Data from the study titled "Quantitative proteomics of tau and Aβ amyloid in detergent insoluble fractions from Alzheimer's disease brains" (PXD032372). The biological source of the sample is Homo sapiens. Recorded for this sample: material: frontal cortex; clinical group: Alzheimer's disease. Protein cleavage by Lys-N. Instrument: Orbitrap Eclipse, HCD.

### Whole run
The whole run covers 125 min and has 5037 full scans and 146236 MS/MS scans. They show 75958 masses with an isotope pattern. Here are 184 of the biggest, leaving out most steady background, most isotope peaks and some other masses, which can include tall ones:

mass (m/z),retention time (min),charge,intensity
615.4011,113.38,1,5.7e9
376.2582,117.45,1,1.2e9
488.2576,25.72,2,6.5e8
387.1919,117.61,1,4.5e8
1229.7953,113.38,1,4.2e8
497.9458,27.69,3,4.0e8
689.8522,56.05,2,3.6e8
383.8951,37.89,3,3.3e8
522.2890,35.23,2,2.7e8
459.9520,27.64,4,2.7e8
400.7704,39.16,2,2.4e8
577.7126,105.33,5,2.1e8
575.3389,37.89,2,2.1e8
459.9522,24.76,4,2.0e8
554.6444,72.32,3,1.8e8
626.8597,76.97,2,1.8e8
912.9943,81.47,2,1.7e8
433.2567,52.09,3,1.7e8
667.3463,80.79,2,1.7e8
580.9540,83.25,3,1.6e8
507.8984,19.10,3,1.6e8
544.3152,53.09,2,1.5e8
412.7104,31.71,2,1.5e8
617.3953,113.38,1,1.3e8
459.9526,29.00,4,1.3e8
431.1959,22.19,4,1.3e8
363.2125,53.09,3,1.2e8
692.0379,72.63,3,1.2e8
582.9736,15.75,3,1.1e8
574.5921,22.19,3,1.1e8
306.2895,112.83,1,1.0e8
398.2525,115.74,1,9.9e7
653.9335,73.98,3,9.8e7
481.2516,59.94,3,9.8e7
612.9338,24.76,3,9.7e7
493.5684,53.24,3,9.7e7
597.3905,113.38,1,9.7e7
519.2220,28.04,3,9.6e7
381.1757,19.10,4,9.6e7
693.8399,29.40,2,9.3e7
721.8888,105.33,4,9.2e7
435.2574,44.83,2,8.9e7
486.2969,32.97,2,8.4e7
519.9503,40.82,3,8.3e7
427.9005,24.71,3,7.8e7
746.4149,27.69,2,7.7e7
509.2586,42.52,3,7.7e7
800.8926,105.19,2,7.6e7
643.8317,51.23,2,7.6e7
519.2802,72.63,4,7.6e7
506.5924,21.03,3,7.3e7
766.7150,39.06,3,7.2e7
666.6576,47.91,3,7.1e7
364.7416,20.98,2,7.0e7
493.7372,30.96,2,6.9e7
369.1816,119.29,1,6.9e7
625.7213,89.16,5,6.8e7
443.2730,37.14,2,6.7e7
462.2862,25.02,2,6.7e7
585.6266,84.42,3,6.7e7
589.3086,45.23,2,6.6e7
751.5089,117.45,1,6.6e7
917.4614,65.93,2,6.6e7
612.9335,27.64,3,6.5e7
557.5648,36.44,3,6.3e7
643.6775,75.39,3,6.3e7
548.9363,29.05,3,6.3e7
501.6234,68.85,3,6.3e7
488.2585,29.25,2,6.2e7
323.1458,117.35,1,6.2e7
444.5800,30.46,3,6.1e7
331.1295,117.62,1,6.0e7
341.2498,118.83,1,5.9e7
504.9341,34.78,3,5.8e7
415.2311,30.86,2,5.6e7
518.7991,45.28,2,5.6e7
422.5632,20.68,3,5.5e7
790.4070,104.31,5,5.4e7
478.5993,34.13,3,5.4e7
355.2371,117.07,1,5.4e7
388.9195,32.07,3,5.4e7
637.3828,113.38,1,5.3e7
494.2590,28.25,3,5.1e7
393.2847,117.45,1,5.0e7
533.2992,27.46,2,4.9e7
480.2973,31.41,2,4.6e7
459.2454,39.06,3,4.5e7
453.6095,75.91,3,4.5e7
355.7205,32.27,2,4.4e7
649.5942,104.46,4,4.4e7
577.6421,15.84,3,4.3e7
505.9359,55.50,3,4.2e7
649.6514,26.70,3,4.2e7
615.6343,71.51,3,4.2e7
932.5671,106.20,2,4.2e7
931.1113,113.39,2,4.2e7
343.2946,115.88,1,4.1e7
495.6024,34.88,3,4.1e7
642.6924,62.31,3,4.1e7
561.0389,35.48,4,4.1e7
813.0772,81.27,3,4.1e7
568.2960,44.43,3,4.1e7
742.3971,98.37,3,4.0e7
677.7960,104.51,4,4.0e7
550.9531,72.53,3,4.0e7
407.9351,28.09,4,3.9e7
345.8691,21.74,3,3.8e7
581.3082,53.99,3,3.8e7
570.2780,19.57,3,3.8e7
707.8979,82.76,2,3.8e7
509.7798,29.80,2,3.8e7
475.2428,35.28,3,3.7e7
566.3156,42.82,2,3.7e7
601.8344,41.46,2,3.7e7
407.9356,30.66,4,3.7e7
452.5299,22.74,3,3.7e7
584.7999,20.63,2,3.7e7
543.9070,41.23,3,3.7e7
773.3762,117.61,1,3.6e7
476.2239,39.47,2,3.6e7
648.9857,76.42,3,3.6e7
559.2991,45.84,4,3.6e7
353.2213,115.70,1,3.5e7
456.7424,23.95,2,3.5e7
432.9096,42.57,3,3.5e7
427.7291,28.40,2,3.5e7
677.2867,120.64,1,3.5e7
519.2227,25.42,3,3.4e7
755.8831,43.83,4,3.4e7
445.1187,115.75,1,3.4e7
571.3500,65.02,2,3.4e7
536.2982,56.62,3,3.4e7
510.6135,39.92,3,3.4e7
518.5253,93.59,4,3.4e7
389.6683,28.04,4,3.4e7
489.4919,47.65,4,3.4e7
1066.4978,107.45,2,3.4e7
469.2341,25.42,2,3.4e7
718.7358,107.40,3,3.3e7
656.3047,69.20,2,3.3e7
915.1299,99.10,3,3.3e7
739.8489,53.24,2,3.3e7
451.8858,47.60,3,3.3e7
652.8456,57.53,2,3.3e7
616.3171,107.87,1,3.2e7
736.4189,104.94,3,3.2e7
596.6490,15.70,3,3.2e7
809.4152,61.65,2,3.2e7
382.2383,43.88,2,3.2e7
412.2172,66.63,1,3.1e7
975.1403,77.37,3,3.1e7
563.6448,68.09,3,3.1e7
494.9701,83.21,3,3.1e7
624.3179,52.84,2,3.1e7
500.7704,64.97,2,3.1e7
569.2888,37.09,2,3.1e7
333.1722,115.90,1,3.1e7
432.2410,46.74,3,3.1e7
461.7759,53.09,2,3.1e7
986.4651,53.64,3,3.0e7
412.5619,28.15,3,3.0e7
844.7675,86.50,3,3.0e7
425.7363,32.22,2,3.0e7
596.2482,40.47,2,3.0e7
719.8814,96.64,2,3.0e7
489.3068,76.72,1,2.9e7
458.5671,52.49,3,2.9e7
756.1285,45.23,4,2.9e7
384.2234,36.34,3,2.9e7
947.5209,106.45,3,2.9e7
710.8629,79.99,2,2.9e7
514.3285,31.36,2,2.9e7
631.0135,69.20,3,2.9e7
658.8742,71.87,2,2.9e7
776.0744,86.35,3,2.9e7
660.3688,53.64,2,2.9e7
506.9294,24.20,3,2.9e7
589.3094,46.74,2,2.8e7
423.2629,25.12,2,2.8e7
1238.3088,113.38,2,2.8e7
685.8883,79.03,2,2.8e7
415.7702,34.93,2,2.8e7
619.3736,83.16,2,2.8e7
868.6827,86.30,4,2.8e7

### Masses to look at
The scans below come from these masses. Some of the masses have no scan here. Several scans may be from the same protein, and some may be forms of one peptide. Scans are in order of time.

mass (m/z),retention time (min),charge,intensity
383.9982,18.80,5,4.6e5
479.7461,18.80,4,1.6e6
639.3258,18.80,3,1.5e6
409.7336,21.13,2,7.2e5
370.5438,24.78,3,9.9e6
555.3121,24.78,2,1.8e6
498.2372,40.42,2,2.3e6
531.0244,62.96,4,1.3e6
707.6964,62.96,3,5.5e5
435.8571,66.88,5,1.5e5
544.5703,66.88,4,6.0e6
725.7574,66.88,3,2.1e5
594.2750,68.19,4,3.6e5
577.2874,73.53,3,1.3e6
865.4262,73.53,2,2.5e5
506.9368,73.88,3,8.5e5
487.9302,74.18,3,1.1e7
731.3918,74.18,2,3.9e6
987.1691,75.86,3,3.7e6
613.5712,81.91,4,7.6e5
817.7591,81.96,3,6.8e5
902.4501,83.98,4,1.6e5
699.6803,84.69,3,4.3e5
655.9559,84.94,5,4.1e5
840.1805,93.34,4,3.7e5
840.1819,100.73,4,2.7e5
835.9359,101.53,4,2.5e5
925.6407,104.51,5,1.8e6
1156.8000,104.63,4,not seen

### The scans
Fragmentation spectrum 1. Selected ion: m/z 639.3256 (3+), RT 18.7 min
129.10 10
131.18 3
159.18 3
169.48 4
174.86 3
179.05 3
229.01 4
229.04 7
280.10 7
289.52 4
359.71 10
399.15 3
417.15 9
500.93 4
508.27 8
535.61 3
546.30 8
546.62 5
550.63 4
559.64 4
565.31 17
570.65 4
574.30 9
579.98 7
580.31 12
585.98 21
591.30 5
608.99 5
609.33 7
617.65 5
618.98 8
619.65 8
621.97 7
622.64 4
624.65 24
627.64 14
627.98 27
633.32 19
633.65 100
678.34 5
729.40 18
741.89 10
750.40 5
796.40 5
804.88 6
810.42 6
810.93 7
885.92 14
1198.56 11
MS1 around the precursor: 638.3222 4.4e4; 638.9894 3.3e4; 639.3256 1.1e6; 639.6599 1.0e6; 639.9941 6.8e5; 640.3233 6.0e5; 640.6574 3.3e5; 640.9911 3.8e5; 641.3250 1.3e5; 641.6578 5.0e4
First choice: KYNRRPAETNLRHTC[Carbamidomethyl] (good, 90%)
Assigned peaks: 179.05 is y1; 280.10 is y2; 417.15 is y3; 1198.56 is y10; 359.71 is b5 2+; 508.27 is b8 2+; 750.40 is b12 2+; 399.15 is y3-H2O; 885.92 is y14-NH3 2+; 741.89 is b12-NH3 2+; 810.42 is b13-NH3 2+; 633.32 is prec-H2O 3+; 633.65 is prec-NH3 3+

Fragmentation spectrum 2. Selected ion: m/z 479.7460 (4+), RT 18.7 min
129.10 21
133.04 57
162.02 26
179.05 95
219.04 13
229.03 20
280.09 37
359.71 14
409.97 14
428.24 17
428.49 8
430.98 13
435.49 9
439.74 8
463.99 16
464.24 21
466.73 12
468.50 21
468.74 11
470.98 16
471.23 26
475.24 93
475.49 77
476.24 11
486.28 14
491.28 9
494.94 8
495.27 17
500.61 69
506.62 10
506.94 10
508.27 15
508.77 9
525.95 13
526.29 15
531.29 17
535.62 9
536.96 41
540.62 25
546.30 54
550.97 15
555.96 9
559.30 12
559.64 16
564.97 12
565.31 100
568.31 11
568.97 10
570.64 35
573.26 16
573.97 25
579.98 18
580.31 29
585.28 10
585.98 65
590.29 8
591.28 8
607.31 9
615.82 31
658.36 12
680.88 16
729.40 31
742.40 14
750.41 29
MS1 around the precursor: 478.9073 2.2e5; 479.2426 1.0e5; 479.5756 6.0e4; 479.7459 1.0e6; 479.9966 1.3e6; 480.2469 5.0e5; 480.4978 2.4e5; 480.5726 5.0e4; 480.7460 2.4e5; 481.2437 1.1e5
The same neutral mass as scan 1, at another charge and at about the same time. Shared peaks include scan 1's b5 2+, b8 2+, b12 2+, y1 and y2.
First choice: KYNRRPAETNLRHTC[Carbamidomethyl] (firm, 99%)
Assigned peaks: 179.05 is y1; 280.09 is y2; 573.26 is y4; 359.71 is b5 2+; 508.27 is b8 2+; 615.82 is b10 2+; 750.41 is b12 2+; 500.61 is b12 3+; 546.30 is b13 3+; 579.98 is b14 3+; 607.31 is b10-NH3 2+; 475.24 is prec-H2O 4+; 475.49 is prec-NH3 4+; 133.04 is immonium C(cam); 580.31 is b14 3+ isotope

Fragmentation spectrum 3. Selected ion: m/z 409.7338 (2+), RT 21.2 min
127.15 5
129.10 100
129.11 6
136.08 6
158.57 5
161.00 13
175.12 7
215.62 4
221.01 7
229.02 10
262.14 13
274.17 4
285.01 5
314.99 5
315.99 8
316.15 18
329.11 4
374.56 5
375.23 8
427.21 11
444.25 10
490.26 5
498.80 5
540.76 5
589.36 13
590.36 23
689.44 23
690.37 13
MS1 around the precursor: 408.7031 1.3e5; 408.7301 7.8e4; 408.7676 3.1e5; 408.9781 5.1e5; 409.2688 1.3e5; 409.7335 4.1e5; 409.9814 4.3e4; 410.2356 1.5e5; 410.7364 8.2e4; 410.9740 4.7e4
First choice: KSIDLKD (firm, 98%)
Assigned peaks: 262.14 is y2; 375.23 is y3; 490.26 is y4; 690.37 is y6; 444.25 is b4

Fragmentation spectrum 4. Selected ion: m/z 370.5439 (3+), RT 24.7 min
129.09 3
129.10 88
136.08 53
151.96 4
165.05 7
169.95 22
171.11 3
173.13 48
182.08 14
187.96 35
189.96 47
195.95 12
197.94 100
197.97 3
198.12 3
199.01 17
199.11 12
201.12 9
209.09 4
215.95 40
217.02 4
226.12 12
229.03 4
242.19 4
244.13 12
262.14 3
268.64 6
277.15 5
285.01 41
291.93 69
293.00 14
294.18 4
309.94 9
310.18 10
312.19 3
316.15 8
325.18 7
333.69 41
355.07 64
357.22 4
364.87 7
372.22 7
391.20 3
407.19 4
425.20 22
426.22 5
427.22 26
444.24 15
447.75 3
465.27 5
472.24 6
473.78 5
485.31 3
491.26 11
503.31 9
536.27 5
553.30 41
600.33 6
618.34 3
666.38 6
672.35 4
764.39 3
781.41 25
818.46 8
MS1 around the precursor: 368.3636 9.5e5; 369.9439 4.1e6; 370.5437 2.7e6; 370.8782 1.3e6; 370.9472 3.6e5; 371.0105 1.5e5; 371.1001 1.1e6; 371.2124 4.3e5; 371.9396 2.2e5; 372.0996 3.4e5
Compared with scan 3, this peptide measures about 291.16 Da heavier. The peaks in common include scan 3's b4. Shifted by that mass: scan 3's y2 to 553.30 (y4 here), y3 to 666.38 (y5 here), y4 to 781.41 (y6 here).
First choice: KSIDLKDKY (firm, 99%)
Assigned peaks: 182.08 is y1; 310.18 is y2; 425.20 is y3; 553.30 is y4; 277.15 is y4 2+; 666.38 is y5; 333.69 is y5 2+; 781.41 is y6; 391.20 is y6 2+; 447.75 is y7 2+; 491.26 is y8 2+; 444.24 is b4; 407.19 is y3-H2O; 536.27 is y4-NH3; 268.64 is y4-NH3 2+; 325.18 is y5-NH3 2+; 198.12 is b2-H2O; 199.11 is b2-NH3; 312.19 is b3-NH3; 427.22 is b4-NH3; 364.87 is prec-NH3 3+; 316.15 is internal SID; 372.22 is internal KDK; 472.24 is internal DLKD; 485.31 is internal LKDK; 136.08 is immonium Y

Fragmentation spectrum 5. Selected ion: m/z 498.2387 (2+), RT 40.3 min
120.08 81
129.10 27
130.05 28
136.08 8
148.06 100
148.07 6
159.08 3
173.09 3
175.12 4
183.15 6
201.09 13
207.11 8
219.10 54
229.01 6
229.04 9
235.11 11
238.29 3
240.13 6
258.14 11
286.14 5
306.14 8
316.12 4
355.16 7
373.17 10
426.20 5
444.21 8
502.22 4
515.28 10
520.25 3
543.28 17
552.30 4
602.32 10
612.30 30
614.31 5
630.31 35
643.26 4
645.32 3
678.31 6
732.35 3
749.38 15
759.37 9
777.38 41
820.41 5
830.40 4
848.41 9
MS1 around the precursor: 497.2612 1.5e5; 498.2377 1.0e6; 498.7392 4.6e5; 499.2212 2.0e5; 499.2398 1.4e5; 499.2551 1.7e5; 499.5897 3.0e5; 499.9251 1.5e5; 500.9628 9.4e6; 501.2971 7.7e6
First choice: KEDAVSFAE (firm, 99%)
Assigned peaks: 148.06 is y1; 219.10 is y2; 258.14 is b2; 373.17 is b3; 444.21 is b4; 543.28 is b5; 630.31 is b6; 777.38 is b7; 848.41 is b8; 130.05 is y1-H2O; 201.09 is y2-H2O; 240.13 is b2-H2O; 355.16 is b3-H2O; 426.20 is b4-H2O; 612.30 is b6-H2O; 759.37 is b7-H2O; 830.40 is b8-H2O; 515.28 is a5; 749.38 is a7; 207.11 is internal SF-CO; 235.11 is internal SF; 286.14 is internal DAV; 306.14 is internal SFA; 120.08 is immonium F

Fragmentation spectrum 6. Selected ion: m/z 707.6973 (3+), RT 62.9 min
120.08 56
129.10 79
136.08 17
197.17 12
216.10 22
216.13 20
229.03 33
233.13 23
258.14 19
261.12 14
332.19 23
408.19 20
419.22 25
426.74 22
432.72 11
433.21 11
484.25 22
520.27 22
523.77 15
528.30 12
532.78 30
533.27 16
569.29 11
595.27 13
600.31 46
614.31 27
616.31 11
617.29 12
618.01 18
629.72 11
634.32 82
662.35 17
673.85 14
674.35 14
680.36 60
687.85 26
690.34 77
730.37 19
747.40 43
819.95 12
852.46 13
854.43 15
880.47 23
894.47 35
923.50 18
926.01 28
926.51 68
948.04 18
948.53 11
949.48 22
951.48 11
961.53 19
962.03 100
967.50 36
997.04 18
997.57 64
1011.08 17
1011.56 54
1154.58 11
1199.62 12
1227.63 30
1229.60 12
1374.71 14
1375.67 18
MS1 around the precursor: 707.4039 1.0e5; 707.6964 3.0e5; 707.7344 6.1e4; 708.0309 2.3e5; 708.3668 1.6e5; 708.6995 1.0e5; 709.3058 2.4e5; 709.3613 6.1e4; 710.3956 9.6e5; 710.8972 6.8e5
First choice: KFDRGYISPYFINTSKGQ (firm, 99%)
Assigned peaks: 332.19 is y3; 419.22 is y4; 520.27 is y5; 634.32 is y6; 747.40 is y7; 894.47 is y8; 1154.58 is y10; 880.47 is b7; 967.50 is b8; 484.25 is b8 2+; 532.78 is b9 2+; 1227.63 is b10; 614.31 is b10 2+; 1374.71 is b11; 687.85 is b11 2+; 616.31 is y6-H2O; 617.29 is y6-NH3; 730.37 is y7-NH3; 569.29 is y10-NH3 2+; 949.48 is b8-H2O; 523.77 is b9-H2O 2+; 1199.62 is a10; 408.19 is internal PYF; 120.08 is immonium F; 136.08 is immonium Y

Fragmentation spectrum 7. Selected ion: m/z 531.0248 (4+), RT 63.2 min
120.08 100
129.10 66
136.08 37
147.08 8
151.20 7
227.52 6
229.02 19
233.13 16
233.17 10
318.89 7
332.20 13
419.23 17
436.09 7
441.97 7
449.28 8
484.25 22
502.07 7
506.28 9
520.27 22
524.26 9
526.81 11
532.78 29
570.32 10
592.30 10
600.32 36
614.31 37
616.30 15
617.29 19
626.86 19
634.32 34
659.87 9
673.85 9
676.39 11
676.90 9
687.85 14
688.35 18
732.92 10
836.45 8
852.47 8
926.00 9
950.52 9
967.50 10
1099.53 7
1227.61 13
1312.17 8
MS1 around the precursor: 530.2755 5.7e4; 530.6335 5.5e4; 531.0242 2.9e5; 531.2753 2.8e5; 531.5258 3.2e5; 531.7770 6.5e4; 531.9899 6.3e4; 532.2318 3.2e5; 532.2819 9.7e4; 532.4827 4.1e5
Same neutral mass as scan 6, in a different charge state and at about the same time. Shared peaks include scan 6's b9 2+, b10, b10 2+, b11 2+, y3, y4, y5 and y6.
First choice: KFDRGYISPYFINTSKGQ (firm, 99%)
Assigned peaks: 147.08 is y1; 332.20 is y3; 419.23 is y4; 520.27 is y5; 634.32 is y6; 967.50 is b8; 484.25 is b8 2+; 532.78 is b9 2+; 1227.61 is b10; 614.31 is b10 2+; 687.85 is b11 2+; 616.30 is y6-H2O; 617.29 is y6-NH3; 120.08 is immonium F; 136.08 is immonium Y; 688.35 is b11 2+ isotope

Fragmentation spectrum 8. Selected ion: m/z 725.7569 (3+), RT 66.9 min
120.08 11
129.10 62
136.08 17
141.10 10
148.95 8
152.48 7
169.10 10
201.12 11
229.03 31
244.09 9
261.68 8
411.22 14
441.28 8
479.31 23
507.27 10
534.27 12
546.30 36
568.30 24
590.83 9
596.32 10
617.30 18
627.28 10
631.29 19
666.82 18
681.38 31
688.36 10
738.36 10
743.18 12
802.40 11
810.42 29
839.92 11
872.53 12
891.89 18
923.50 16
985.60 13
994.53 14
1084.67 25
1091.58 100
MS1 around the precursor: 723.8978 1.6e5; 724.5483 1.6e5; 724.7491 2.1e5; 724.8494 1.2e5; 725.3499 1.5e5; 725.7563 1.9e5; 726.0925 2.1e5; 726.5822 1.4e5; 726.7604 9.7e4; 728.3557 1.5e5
First choice: KKISSIQSIVPALEIANAHR (good, 90%)
Assigned peaks: 568.30 is y5; 681.38 is y6; 810.42 is y7; 923.50 is y8; 994.53 is y9; 1091.58 is y10; 546.30 is y10 2+; 129.10 is b2 2+; 872.53 is b8; 985.60 is b9; 1084.67 is b10; 141.10 is internal PA-CO; 169.10 is internal PA; 201.12 is internal IS; 411.22 is internal PALE

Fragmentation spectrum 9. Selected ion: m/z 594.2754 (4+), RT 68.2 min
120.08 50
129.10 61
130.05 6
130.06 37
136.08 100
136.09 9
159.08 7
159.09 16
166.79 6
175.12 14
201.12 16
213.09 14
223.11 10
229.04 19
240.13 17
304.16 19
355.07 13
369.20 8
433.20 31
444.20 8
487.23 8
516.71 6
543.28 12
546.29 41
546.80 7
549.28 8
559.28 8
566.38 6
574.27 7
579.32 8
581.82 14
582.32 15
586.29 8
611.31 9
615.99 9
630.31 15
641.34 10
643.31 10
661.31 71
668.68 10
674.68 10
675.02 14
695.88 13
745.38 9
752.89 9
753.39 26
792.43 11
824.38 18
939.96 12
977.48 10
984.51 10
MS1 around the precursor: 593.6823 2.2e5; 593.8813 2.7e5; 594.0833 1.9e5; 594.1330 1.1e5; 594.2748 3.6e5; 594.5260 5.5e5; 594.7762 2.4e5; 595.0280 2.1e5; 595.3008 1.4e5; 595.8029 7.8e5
Against scan 5, this peptide measures about 1378.61 Da heavier. Shared peaks include that scan's b4, b5 and b6.
First choice: KEDAVSFAEKN[Deamidated]GWSYDIEER (good, 90%)
Assigned peaks: 175.12 is y1; 304.16 is y2; 433.20 is y3; 546.29 is y4; 661.31 is y5; 824.38 is y6; 444.20 is b4; 543.28 is b5; 630.31 is b6; 643.31 is y5-H2O; 240.13 is b2-H2O; 487.23 is internal KN[Deamidated]GW; 120.08 is immonium F; 136.08 is immonium Y; 159.09 is immonium W

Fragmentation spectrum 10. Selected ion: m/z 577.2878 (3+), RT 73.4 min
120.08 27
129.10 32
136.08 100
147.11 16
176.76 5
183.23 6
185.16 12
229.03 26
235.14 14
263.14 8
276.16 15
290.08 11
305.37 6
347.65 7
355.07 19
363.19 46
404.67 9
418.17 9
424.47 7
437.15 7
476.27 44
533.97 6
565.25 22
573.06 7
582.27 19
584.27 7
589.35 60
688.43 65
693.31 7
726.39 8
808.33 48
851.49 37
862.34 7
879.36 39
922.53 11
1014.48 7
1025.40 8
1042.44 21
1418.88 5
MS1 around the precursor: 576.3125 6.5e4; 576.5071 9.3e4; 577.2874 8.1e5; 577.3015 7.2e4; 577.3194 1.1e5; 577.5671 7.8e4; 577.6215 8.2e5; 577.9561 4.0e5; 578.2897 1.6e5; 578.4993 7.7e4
First choice: KC[Carbamidomethyl]EFQDAYVLLSEK (firm, 99%)
Assigned peaks: 147.11 is y1; 276.16 is y2; 363.19 is y3; 476.27 is y4; 589.35 is y5; 688.43 is y6; 851.49 is y7; 922.53 is y8; 418.17 is b3; 565.25 is b4; 693.31 is b5; 808.33 is b6; 404.67 is b6 2+; 879.36 is b7; 1042.44 is b8; 129.10 is y1-H2O; 862.34 is b7-NH3; 1025.40 is b8-NH3; 235.14 is internal YV-CO; 263.14 is internal YV; 290.08 is internal C[Carbamidomethyl]E; 437.15 is internal C[Carbamidomethyl]EF; 120.08 is immonium F; 136.08 is immonium Y

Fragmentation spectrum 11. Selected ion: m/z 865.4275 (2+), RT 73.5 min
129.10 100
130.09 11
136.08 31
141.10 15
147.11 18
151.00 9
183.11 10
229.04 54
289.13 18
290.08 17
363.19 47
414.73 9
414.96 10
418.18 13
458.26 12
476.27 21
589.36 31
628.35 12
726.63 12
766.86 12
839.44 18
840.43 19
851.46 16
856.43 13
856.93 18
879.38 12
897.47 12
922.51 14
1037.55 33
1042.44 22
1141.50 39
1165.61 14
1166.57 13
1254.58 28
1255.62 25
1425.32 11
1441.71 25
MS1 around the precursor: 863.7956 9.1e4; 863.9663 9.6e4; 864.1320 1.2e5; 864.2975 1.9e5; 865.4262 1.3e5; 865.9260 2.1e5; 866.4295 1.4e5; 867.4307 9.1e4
The same neutral mass as scan 10, in a different charge state and at about the same time. Recurring here: that scan's b3, b7, b8, y1, y3, y4, y5 and y8.
First choice: KC[Carbamidomethyl]EFQDAYVLLSEK (firm, 99%)
Assigned peaks: 147.11 is y1; 363.19 is y3; 476.27 is y4; 589.36 is y5; 922.51 is y8; 1037.55 is y9; 1165.61 is y10; 1441.71 is y12; 289.13 is b2; 418.18 is b3; 879.38 is b7; 1042.44 is b8; 1141.50 is b9; 1254.58 is b10; 129.10 is y1-H2O; 130.09 is y1-NH3; 458.26 is y4-H2O; 856.43 is prec-H2O 2+; 856.93 is prec-NH3 2+; 290.08 is internal C[Carbamidomethyl]E; 136.08 is immonium Y

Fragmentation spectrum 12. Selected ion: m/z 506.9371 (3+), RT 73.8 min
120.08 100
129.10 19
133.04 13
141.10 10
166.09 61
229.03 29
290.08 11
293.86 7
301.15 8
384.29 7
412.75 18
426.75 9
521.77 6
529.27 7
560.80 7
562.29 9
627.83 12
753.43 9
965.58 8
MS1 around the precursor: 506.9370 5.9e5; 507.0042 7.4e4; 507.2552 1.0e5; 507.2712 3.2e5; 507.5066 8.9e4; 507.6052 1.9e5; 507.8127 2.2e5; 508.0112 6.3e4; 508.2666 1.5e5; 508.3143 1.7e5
First choice: KD[Carbamidomethyl]PNKLVLC[Carbamidomethyl]EVF (tentative, 55%); or [Carbamidomethyl]-KDPNKLVLC[Carbamidomethyl]EVF (speculative, 10%); or anything else (speculative, 35%)
The site of the modification is ambiguous.
Assigned peaks, taking the likeliest candidate: 166.09 is y1; 301.15 is b2; 753.43 is b6; 426.75 is b7 2+; 965.58 is b8; 627.83 is b10 2+; 290.08 is internal C[Carbamidomethyl]E; 120.08 is immonium F; 133.04 is immonium C(cam)

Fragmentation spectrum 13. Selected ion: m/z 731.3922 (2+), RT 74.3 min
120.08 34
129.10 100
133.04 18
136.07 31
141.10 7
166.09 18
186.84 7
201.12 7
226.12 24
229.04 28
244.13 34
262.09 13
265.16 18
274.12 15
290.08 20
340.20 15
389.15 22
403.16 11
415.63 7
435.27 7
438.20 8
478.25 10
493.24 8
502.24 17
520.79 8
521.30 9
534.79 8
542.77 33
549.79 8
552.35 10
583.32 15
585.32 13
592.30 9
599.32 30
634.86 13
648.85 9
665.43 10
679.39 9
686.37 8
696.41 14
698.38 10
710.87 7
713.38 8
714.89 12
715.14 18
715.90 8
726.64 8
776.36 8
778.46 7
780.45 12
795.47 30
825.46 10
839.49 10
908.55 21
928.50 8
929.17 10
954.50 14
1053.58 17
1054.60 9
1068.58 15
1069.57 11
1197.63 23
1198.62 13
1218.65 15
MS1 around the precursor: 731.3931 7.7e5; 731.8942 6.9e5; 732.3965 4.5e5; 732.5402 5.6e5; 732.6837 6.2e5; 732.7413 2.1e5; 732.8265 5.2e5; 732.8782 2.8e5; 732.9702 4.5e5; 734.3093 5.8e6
First choice: KDPNKLVLC[Carbamidomethyl]EVF (firm, 99%)
Assigned peaks: 166.09 is y1; 265.16 is y2; 1218.65 is y10; 244.13 is b2; 583.32 is b5; 696.41 is b6; 795.47 is b7; 908.55 is b8; 1068.58 is b9; 534.79 is b9 2+; 1197.63 is b10; 599.32 is b10 2+; 648.85 is b11 2+; 226.12 is b2-H2O; 438.20 is b4-NH3; 679.39 is b6-NH3; 340.20 is b6-NH3 2+; 778.46 is b7-NH3; 389.15 is internal C[Carbamidomethyl]EV; 403.16 is internal LC[Carbamidomethyl]E; 502.24 is internal VLC[Carbamidomethyl]E; 552.35 is internal PNKLV; 665.43 is internal PNKLVL; 120.08 is immonium F; 133.04 is immonium C(cam)

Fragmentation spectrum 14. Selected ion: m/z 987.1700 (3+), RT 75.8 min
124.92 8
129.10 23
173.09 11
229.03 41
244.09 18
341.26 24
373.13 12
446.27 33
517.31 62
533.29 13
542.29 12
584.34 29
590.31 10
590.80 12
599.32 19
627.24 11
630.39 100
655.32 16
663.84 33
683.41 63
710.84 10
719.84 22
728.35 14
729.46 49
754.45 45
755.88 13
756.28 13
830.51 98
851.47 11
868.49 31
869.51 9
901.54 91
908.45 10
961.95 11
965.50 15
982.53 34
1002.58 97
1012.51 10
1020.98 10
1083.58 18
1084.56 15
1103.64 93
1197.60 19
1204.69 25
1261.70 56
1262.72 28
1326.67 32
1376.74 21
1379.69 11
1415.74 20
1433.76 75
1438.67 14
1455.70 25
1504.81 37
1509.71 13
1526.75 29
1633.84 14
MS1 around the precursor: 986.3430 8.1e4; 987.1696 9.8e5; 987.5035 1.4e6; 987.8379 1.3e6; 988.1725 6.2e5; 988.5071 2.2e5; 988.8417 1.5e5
First choice: KLVQDVANNTNEEAGDGTTTATVLARSIA (firm, 99%)
Assigned peaks: 446.27 is y4; 517.31 is y5; 630.39 is y6; 729.46 is y7; 830.51 is y8; 901.54 is y9; 1002.58 is y10; 1103.64 is y11; 1204.69 is y12; 1261.70 is y13; 1376.74 is y14; 1433.76 is y15; 1504.81 is y16; 1633.84 is y17; 341.26 is b3; 584.34 is b5; 683.41 is b6; 754.45 is b7; 868.49 is b8; 982.53 is b9; 1083.58 is b10; 542.29 is b10 2+; 599.32 is b11 2+; 1326.67 is b12; 663.84 is b12 2+; 1455.70 is b13; 728.35 is b13 2+; 1526.75 is b14; 1415.74 is y15-H2O; 851.47 is b8-NH3; 965.50 is b9-NH3; 533.29 is b10-H2O 2+; 590.31 is b11-H2O 2+; 590.80 is b11-NH3 2+; 655.32 is b12-NH3 2+; 1438.67 is b13-NH3; 719.84 is b13-NH3 2+; 1509.71 is b14-NH3; 1020.98 is b20-H2O 2+; 244.09 is internal QD; 373.13 is internal NEE

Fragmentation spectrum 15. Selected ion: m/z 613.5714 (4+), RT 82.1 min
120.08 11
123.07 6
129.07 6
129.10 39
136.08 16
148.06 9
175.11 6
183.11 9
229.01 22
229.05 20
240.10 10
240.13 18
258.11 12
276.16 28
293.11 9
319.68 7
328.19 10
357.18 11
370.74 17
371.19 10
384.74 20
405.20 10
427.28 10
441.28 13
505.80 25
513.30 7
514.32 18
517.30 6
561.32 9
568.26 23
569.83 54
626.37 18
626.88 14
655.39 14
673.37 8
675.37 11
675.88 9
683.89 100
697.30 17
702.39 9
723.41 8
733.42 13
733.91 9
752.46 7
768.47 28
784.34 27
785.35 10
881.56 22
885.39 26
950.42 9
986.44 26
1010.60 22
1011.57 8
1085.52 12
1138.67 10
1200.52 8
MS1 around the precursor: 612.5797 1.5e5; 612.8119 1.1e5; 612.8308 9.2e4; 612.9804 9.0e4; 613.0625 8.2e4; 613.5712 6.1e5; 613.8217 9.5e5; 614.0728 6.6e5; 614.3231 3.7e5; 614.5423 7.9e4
First choice: KRIQEIIEQLDVTTSEYEKE (firm, 99%)
Assigned peaks: 148.06 is y1; 276.16 is y2; 405.20 is y3; 568.26 is y4; 697.30 is y5; 784.34 is y6; 885.39 is y7; 986.44 is y8; 1085.52 is y9; 1200.52 is y10; 655.39 is b5; 328.19 is b5 2+; 768.47 is b6; 384.74 is b6 2+; 881.56 is b7; 441.28 is b7 2+; 1010.60 is b8; 505.80 is b8 2+; 1138.67 is b9; 569.83 is b9 2+; 626.37 is b10 2+; 683.89 is b11 2+; 733.42 is b12 2+; 319.68 is b5-NH3 2+; 561.32 is b9-NH3 2+; 675.37 is b11-NH3 2+; 258.11 is internal QE; 293.11 is internal EY; 357.18 is internal QLD; 371.19 is internal IQE; 136.08 is immonium Y

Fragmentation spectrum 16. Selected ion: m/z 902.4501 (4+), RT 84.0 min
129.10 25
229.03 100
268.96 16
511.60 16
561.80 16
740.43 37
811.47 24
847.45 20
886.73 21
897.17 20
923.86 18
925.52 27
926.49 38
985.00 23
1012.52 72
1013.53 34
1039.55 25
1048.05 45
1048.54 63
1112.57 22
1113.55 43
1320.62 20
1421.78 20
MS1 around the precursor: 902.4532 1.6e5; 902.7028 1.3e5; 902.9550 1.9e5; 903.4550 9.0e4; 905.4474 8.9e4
First choice: KLVQD[Carbamidomethyl]VANNTNEEAGDGTTTATVLARSIAKEGFE (speculative, 25%); or [Carbamidomethyl]-KLVQDVANNTNEEAGDGTTTATVLARSIAKEGFE (speculative, 10%); or anything else (fair, 65%)
The site of the modification is ambiguous.
Assigned peaks, taking the likeliest candidate: 847.45 is y16 2+; 926.49 is y18 2+; 1012.52 is y20 2+; 1048.05 is y21 2+; 1112.57 is y22 2+; 740.43 is b6; 811.47 is b7; 925.52 is b8; 1039.55 is b9; 561.80 is b10-H2O 2+

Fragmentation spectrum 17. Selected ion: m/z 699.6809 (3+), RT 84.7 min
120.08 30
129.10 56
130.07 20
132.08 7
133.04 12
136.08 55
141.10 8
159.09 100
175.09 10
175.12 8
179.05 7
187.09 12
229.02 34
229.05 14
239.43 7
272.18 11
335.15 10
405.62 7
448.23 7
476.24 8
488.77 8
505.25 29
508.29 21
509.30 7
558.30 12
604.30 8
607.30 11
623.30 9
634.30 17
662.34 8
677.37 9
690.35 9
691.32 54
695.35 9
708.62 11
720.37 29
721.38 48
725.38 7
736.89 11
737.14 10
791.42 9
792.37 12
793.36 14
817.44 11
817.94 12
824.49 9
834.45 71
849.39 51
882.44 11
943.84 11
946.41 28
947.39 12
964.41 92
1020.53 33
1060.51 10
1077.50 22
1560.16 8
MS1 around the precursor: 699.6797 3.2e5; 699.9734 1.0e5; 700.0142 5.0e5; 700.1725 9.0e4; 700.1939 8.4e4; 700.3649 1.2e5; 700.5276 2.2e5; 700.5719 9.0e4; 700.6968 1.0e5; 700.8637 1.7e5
First choice: KVQAMYIWIDGTGEGLRC[Carbamidomethyl] (firm, 99%)
Assigned peaks: 179.05 is y1; 335.15 is y2; 448.23 is y3; 505.25 is y4; 634.30 is y5; 691.32 is y6; 792.37 is y7; 849.39 is y8; 964.41 is y9; 1077.50 is y10; 558.30 is b5; 721.38 is b6; 834.45 is b7; 1020.53 is b8; 946.41 is y9-H2O; 947.39 is y9-NH3; 695.35 is b12-NH3 2+; 133.04 is immonium C(cam); 136.08 is immonium Y; 159.09 is immonium W

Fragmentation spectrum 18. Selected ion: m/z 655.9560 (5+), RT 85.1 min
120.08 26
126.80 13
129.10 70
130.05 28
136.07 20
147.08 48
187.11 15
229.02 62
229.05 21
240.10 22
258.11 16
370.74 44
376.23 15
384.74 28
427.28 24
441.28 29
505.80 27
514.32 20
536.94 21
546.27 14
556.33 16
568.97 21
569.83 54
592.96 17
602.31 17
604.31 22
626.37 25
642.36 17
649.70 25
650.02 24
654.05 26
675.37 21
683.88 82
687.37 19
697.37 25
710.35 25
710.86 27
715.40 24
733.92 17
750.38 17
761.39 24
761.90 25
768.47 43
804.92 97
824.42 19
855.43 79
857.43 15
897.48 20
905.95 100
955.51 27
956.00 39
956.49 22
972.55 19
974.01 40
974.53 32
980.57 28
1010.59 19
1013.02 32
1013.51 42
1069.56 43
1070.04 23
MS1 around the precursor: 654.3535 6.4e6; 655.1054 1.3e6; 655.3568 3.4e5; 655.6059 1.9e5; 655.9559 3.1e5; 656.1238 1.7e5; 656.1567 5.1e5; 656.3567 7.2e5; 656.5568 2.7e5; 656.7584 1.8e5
Relative to scan 15, this peptide measures about 824.49 Da heavier. Shared peaks include that scan's b6, b6 2+, b7 2+, b8, b8 2+, b9 2+, b10 2+ and b11 2+. Shifted by that mass: that scan's y1 to 972.55 (y8 here).
First choice: KRIQEIIEQLDVTTSEYEKEKLNERLA (good, 90%)
Assigned peaks: 715.40 is y6; 972.55 is y8; 761.39 is y12 2+; 804.92 is y13 2+; 536.94 is y13 3+; 855.43 is y14 2+; 905.95 is y15 2+; 604.31 is y15 3+; 955.51 is y16 2+; 1013.02 is y17 2+; 1069.56 is y18 2+; 768.47 is b6; 384.74 is b6 2+; 441.28 is b7 2+; 1010.59 is b8; 505.80 is b8 2+; 569.83 is b9 2+; 626.37 is b10 2+; 683.88 is b11 2+; 376.23 is b6-NH3 2+; 675.37 is b11-NH3 2+; 240.10 is internal QE-H2O; 258.11 is internal QE; 136.07 is immonium Y; 761.90 is y12 2+ isotope; 956.00 is y16 2+ isotope

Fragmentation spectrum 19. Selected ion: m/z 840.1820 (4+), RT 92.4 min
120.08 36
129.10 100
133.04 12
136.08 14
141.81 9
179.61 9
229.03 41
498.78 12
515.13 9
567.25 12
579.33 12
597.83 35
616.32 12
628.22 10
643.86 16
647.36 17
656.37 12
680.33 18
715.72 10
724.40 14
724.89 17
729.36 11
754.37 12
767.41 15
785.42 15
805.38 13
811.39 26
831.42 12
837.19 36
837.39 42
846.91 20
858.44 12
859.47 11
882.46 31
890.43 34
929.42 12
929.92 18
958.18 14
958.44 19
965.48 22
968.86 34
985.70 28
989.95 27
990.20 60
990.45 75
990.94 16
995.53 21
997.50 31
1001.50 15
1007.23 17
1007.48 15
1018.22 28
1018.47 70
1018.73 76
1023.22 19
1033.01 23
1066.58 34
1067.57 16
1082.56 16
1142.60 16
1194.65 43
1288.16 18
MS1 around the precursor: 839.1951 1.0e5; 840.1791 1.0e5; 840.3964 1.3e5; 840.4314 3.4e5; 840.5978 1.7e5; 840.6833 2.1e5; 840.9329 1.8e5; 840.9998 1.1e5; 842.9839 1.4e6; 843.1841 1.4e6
First choice: KPVTTPEEIAQVATISANGDKEIGN[Deamidated]IISDAM[Oxidation]K (tentative, 45%); or KPVTTPEEIAQVATISAN[Deamidated]GDKEIGNIISDAM[Oxidation]K (speculative, 35%); or anything else (speculative, 20%)
The site of the modification is ambiguous.
Assigned peaks, taking the likeliest candidate: 567.25 is y5; 680.33 is y6; 754.37 is y14 2+; 811.39 is y15 2+; 846.91 is y16 2+; 890.43 is y17 2+; 997.50 is y19 2+; 1033.01 is y20 2+; 1082.56 is y21 2+; 882.46 is b8; 995.53 is b9; 1066.58 is b10; 1194.65 is b11; 597.83 is b11 2+; 647.36 is b12 2+; 129.10 is y1-H2O; 724.40 is b14-H2O 2+; 724.89 is b14-NH3 2+; 1067.57 is b21-NH3 2+

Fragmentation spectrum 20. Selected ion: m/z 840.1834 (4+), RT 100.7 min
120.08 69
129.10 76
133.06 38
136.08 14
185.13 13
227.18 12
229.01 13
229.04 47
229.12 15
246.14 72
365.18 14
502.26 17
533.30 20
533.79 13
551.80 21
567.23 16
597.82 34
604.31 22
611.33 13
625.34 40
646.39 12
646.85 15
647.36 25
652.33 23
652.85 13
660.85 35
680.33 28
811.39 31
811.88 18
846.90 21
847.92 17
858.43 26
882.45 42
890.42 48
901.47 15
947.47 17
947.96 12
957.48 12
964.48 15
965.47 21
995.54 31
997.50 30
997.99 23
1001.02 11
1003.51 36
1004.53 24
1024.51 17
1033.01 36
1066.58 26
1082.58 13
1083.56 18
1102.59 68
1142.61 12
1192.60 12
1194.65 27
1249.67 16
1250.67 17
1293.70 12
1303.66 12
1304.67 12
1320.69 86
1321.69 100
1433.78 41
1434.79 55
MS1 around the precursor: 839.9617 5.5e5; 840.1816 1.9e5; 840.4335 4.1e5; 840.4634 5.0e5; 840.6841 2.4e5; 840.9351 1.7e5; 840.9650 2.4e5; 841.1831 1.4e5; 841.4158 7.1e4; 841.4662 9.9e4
First choice: KPVTTPEEIAQVATISAN[Deamidated]GDKEIGNIISDAM[Oxidation]K (fair, 80%); or KPVTTPEEIAQVATISANGDKEIGN[Deamidated]IISDAM[Oxidation]K (speculative, 10%); or anything else (speculative, 10%)
The site of the modification is ambiguous.
Assigned peaks, taking the likeliest candidate: 365.18 is y3; 567.23 is y5; 680.33 is y6; 964.48 is y9; 811.39 is y15 2+; 846.90 is y16 2+; 890.42 is y17 2+; 997.50 is y19 2+; 1033.01 is y20 2+; 882.45 is b8; 995.54 is b9; 1066.58 is b10; 533.79 is b10 2+; 1194.65 is b11; 597.82 is b11 2+; 1293.70 is b12; 647.36 is b12 2+; 129.10 is y1-H2O; 1142.61 is y11-CH4SO; 858.43 is y17-CH4SO 2+; 1024.51 is y20-NH3 2+; 1003.51 is b20-H2O 2+

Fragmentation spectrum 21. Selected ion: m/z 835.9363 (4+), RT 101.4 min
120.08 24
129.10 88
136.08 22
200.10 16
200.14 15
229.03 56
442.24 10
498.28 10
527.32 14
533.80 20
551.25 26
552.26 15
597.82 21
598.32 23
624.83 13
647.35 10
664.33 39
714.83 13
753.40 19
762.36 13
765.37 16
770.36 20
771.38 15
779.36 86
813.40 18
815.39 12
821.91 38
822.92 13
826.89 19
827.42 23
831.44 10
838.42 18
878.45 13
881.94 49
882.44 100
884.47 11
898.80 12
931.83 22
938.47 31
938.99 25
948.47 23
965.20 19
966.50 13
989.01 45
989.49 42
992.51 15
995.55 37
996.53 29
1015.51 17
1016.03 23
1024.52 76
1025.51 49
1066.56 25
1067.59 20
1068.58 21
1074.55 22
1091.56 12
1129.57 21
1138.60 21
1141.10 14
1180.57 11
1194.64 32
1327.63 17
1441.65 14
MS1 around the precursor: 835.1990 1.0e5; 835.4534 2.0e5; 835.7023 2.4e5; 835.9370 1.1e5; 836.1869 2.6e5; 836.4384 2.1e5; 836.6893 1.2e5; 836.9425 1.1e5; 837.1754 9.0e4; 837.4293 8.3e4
First choice: KPVTTPEEIAQVATISANGDKEIGNIISDAMK (good, 90%)
Assigned peaks: 551.25 is y5; 664.33 is y6; 948.47 is y9; 838.42 is y16 2+; 881.94 is y17 2+; 938.47 is y18 2+; 989.01 is y19 2+; 1024.52 is y20 2+; 527.32 is b5; 882.44 is b8; 995.55 is b9; 498.28 is b9 2+; 1066.56 is b10; 533.80 is b10 2+; 1194.64 is b11; 597.82 is b11 2+; 647.35 is b12 2+; 129.10 is y1-H2O; 1015.51 is y20-H2O 2+; 1129.57 is y22-NH3 2+; 831.44 is prec-H2O 4+; 598.32 is b11 2+ isotope

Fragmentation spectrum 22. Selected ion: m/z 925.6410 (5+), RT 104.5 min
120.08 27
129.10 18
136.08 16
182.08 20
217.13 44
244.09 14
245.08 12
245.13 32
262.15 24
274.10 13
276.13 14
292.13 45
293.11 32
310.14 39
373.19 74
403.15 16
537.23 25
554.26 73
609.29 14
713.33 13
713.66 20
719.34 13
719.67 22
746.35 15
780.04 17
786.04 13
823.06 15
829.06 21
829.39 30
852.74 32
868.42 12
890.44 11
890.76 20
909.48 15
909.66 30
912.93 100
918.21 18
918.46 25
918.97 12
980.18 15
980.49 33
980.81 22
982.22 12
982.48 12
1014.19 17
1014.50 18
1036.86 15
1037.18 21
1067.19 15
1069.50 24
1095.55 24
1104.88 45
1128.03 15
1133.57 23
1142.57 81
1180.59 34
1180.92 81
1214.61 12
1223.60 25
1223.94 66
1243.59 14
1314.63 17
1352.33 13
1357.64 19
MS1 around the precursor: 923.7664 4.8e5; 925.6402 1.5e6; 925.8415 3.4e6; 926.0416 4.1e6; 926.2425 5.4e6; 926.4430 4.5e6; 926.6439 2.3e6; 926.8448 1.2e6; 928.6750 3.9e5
First choice: KKGYFEDRRPSANC[Carbamidomethyl]DPFSVTEALIRTC[Carbamidomethyl]LLNETGDEPFQY (good, 90%)
Assigned peaks: 182.08 is y1; 310.14 is y2; 554.26 is y4; 129.10 is b2 2+; 868.42 is b7; 912.93 is b15 2+; 719.34 is b18 3+; 1128.03 is b19 2+; 786.04 is b20 3+; 829.06 is b21 3+; 852.74 is b22 3+; 1067.19 is b27 3+; 1104.88 is b28 3+; 1142.57 is b29 3+; 1180.59 is b30 3+; 1223.60 is b31 3+; 1314.63 is b34 3+; 1357.64 is b35 3+; 292.13 is y2-H2O; 293.11 is y2-NH3; 537.23 is y4-NH3; 1069.50 is b18-H2O 2+; 217.13 is internal PF-CO; 244.09 is internal NE; 245.08 is internal ED; 245.13 is internal PF; 274.10 is internal TGD; 276.13 is internal FQ; 373.19 is internal PFQ; 403.15 is internal ETGD; 120.08 is immonium F; 136.08 is immonium Y; 719.67 is b18 3+ isotope; 1180.92 is b30 3+ isotope; 1223.94 is b31 3+ isotope

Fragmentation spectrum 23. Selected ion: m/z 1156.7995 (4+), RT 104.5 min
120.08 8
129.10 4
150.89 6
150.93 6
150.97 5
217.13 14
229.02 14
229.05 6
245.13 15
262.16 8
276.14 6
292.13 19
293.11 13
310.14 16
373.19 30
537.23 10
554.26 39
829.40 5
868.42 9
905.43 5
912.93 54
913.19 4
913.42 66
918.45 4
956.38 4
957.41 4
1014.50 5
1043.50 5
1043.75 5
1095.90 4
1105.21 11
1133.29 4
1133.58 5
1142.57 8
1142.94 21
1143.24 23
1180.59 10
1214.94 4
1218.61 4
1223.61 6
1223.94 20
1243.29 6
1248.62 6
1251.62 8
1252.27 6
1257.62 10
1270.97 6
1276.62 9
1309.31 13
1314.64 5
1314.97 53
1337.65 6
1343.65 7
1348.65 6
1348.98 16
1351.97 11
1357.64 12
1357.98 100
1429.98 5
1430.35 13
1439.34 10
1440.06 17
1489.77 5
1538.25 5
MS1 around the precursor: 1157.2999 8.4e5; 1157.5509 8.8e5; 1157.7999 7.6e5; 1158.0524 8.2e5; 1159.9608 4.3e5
Same neutral mass as scan 22, in a different charge state and at about the same time. The peaks in common include that scan's b15 2+, b29 3+, b30 3+, b31 3+, b34 3+, b35 3+, y2 and y4.
First choice: KKGYFEDRRPSANC[Carbamidomethyl]DPFSVTEALIRTC[Carbamidomethyl]LLNETGDEPFQY (tentative, 60%); or anything else (tentative, 40%)
Assigned peaks: 310.14 is y2; 554.26 is y4; 129.10 is b2 2+; 868.42 is b7; 912.93 is b15 2+; 1142.57 is b29 3+; 1180.59 is b30 3+; 1223.61 is b31 3+; 1314.64 is b34 3+; 1357.64 is b35 3+; 292.13 is y2-H2O; 293.11 is y2-NH3; 537.23 is y4-NH3; 373.19 is internal PFQ; 120.08 is immonium F; 913.42 is b15 2+ isotope; 1223.94 is b31 3+ isotope

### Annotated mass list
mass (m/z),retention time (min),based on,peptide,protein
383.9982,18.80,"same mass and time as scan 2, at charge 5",KYNRRPAETNLRHTC[Carbamidomethyl],GLUL
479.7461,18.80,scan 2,KYNRRPAETNLRHTC[Carbamidomethyl],GLUL
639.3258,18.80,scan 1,KYNRRPAETNLRHTC[Carbamidomethyl],GLUL
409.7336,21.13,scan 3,KSIDLKD,HSPD1 (or a close relative)
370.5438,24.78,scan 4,KSIDLKDKY,HSPD1
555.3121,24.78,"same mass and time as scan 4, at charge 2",KSIDLKDKY,HSPD1
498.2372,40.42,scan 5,KEDAVSFAE,NDUFS4
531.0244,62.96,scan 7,KFDRGYISPYFINTSKGQ,HSPD1
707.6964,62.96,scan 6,KFDRGYISPYFINTSKGQ,HSPD1
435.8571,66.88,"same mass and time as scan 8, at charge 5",KKISSIQSIVPALEIANAHR,HSPD1
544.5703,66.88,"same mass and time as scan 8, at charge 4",KKISSIQSIVPALEIANAHR,HSPD1
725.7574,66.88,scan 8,KKISSIQSIVPALEIANAHR,HSPD1
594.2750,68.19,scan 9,KEDAVSFAEKN[Deamidated]GWSYDIEER,NDUFS4
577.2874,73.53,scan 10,KC[Carbamidomethyl]EFQDAYVLLSEK,HSPD1
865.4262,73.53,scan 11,KC[Carbamidomethyl]EFQDAYVLLSEK,HSPD1
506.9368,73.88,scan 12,KD[Carbamidomethyl]PNKLVLC[Carbamidomethyl]EVF (uncertain),"GLUL, if the peptide is right"
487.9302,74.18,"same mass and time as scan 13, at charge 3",KDPNKLVLC[Carbamidomethyl]EVF,GLUL
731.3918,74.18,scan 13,KDPNKLVLC[Carbamidomethyl]EVF,GLUL
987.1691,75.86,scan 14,KLVQDVANNTNEEAGDGTTTATVLARSIA,HSPD1
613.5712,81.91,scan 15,KRIQEIIEQLDVTTSEYEKE,HSPD1
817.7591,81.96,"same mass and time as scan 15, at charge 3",KRIQEIIEQLDVTTSEYEKE,HSPD1
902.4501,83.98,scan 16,KLVQD[Carbamidomethyl]VANNTNEEAGDGTTTATVLARSIAKEGFE (only a guess),"HSPD1, if the peptide is right"
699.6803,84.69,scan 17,KVQAMYIWIDGTGEGLRC[Carbamidomethyl],GLUL
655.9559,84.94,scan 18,KRIQEIIEQLDVTTSEYEKEKLNERLA,HSPD1
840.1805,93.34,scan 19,KPVTTPEEIAQVATISANGDKEIGN[Deamidated]IISDAM[Oxidation]K (site uncertain),HSPD1
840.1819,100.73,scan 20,KPVTTPEEIAQVATISAN[Deamidated]GDKEIGNIISDAM[Oxidation]K (site uncertain),HSPD1
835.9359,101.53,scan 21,KPVTTPEEIAQVATISANGDKEIGNIISDAMK,HSPD1
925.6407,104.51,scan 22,KKGYFEDRRPSANC[Carbamidomethyl]DPFSVTEALIRTC[Carbamidomethyl]LLNETGDEPFQY,GLUL
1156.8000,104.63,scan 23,KKGYFEDRRPSANC[Carbamidomethyl]DPFSVTEALIRTC[Carbamidomethyl]LLNETGDEPFQY (uncertain),"GLUL, if the peptide is right"

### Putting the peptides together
- Scans 1, 2, 13, 17 and 22: 4 peptides of Glutamine synthetase (GLUL, P15104). These scans cover residues 25-42, 91-117 and 333-371 of its 373 residues. Scans 12 and 23 may belong here too.
- Scans 3, 4, 6, 7, 8, 10, 11, 14, 15, 18, 19, 20 and 21: 9 peptides of 60 kDa heat shock protein, mitochondrial (HSPD1, P10809). These scans cover residues 82-90, 96-124, 160-191, 218-268 and 369-395 of its 573 residues. 1 of the peptides could also come from a close relative. Scan 16 may belong here too.
- Scans 5 and 9: 2 peptides of NADH dehydrogenase [ubiquinone] iron-sulfur protein 4, mitochondrial (NDUFS4, O43181). These scans cover residues 131-150 of its 175 residues.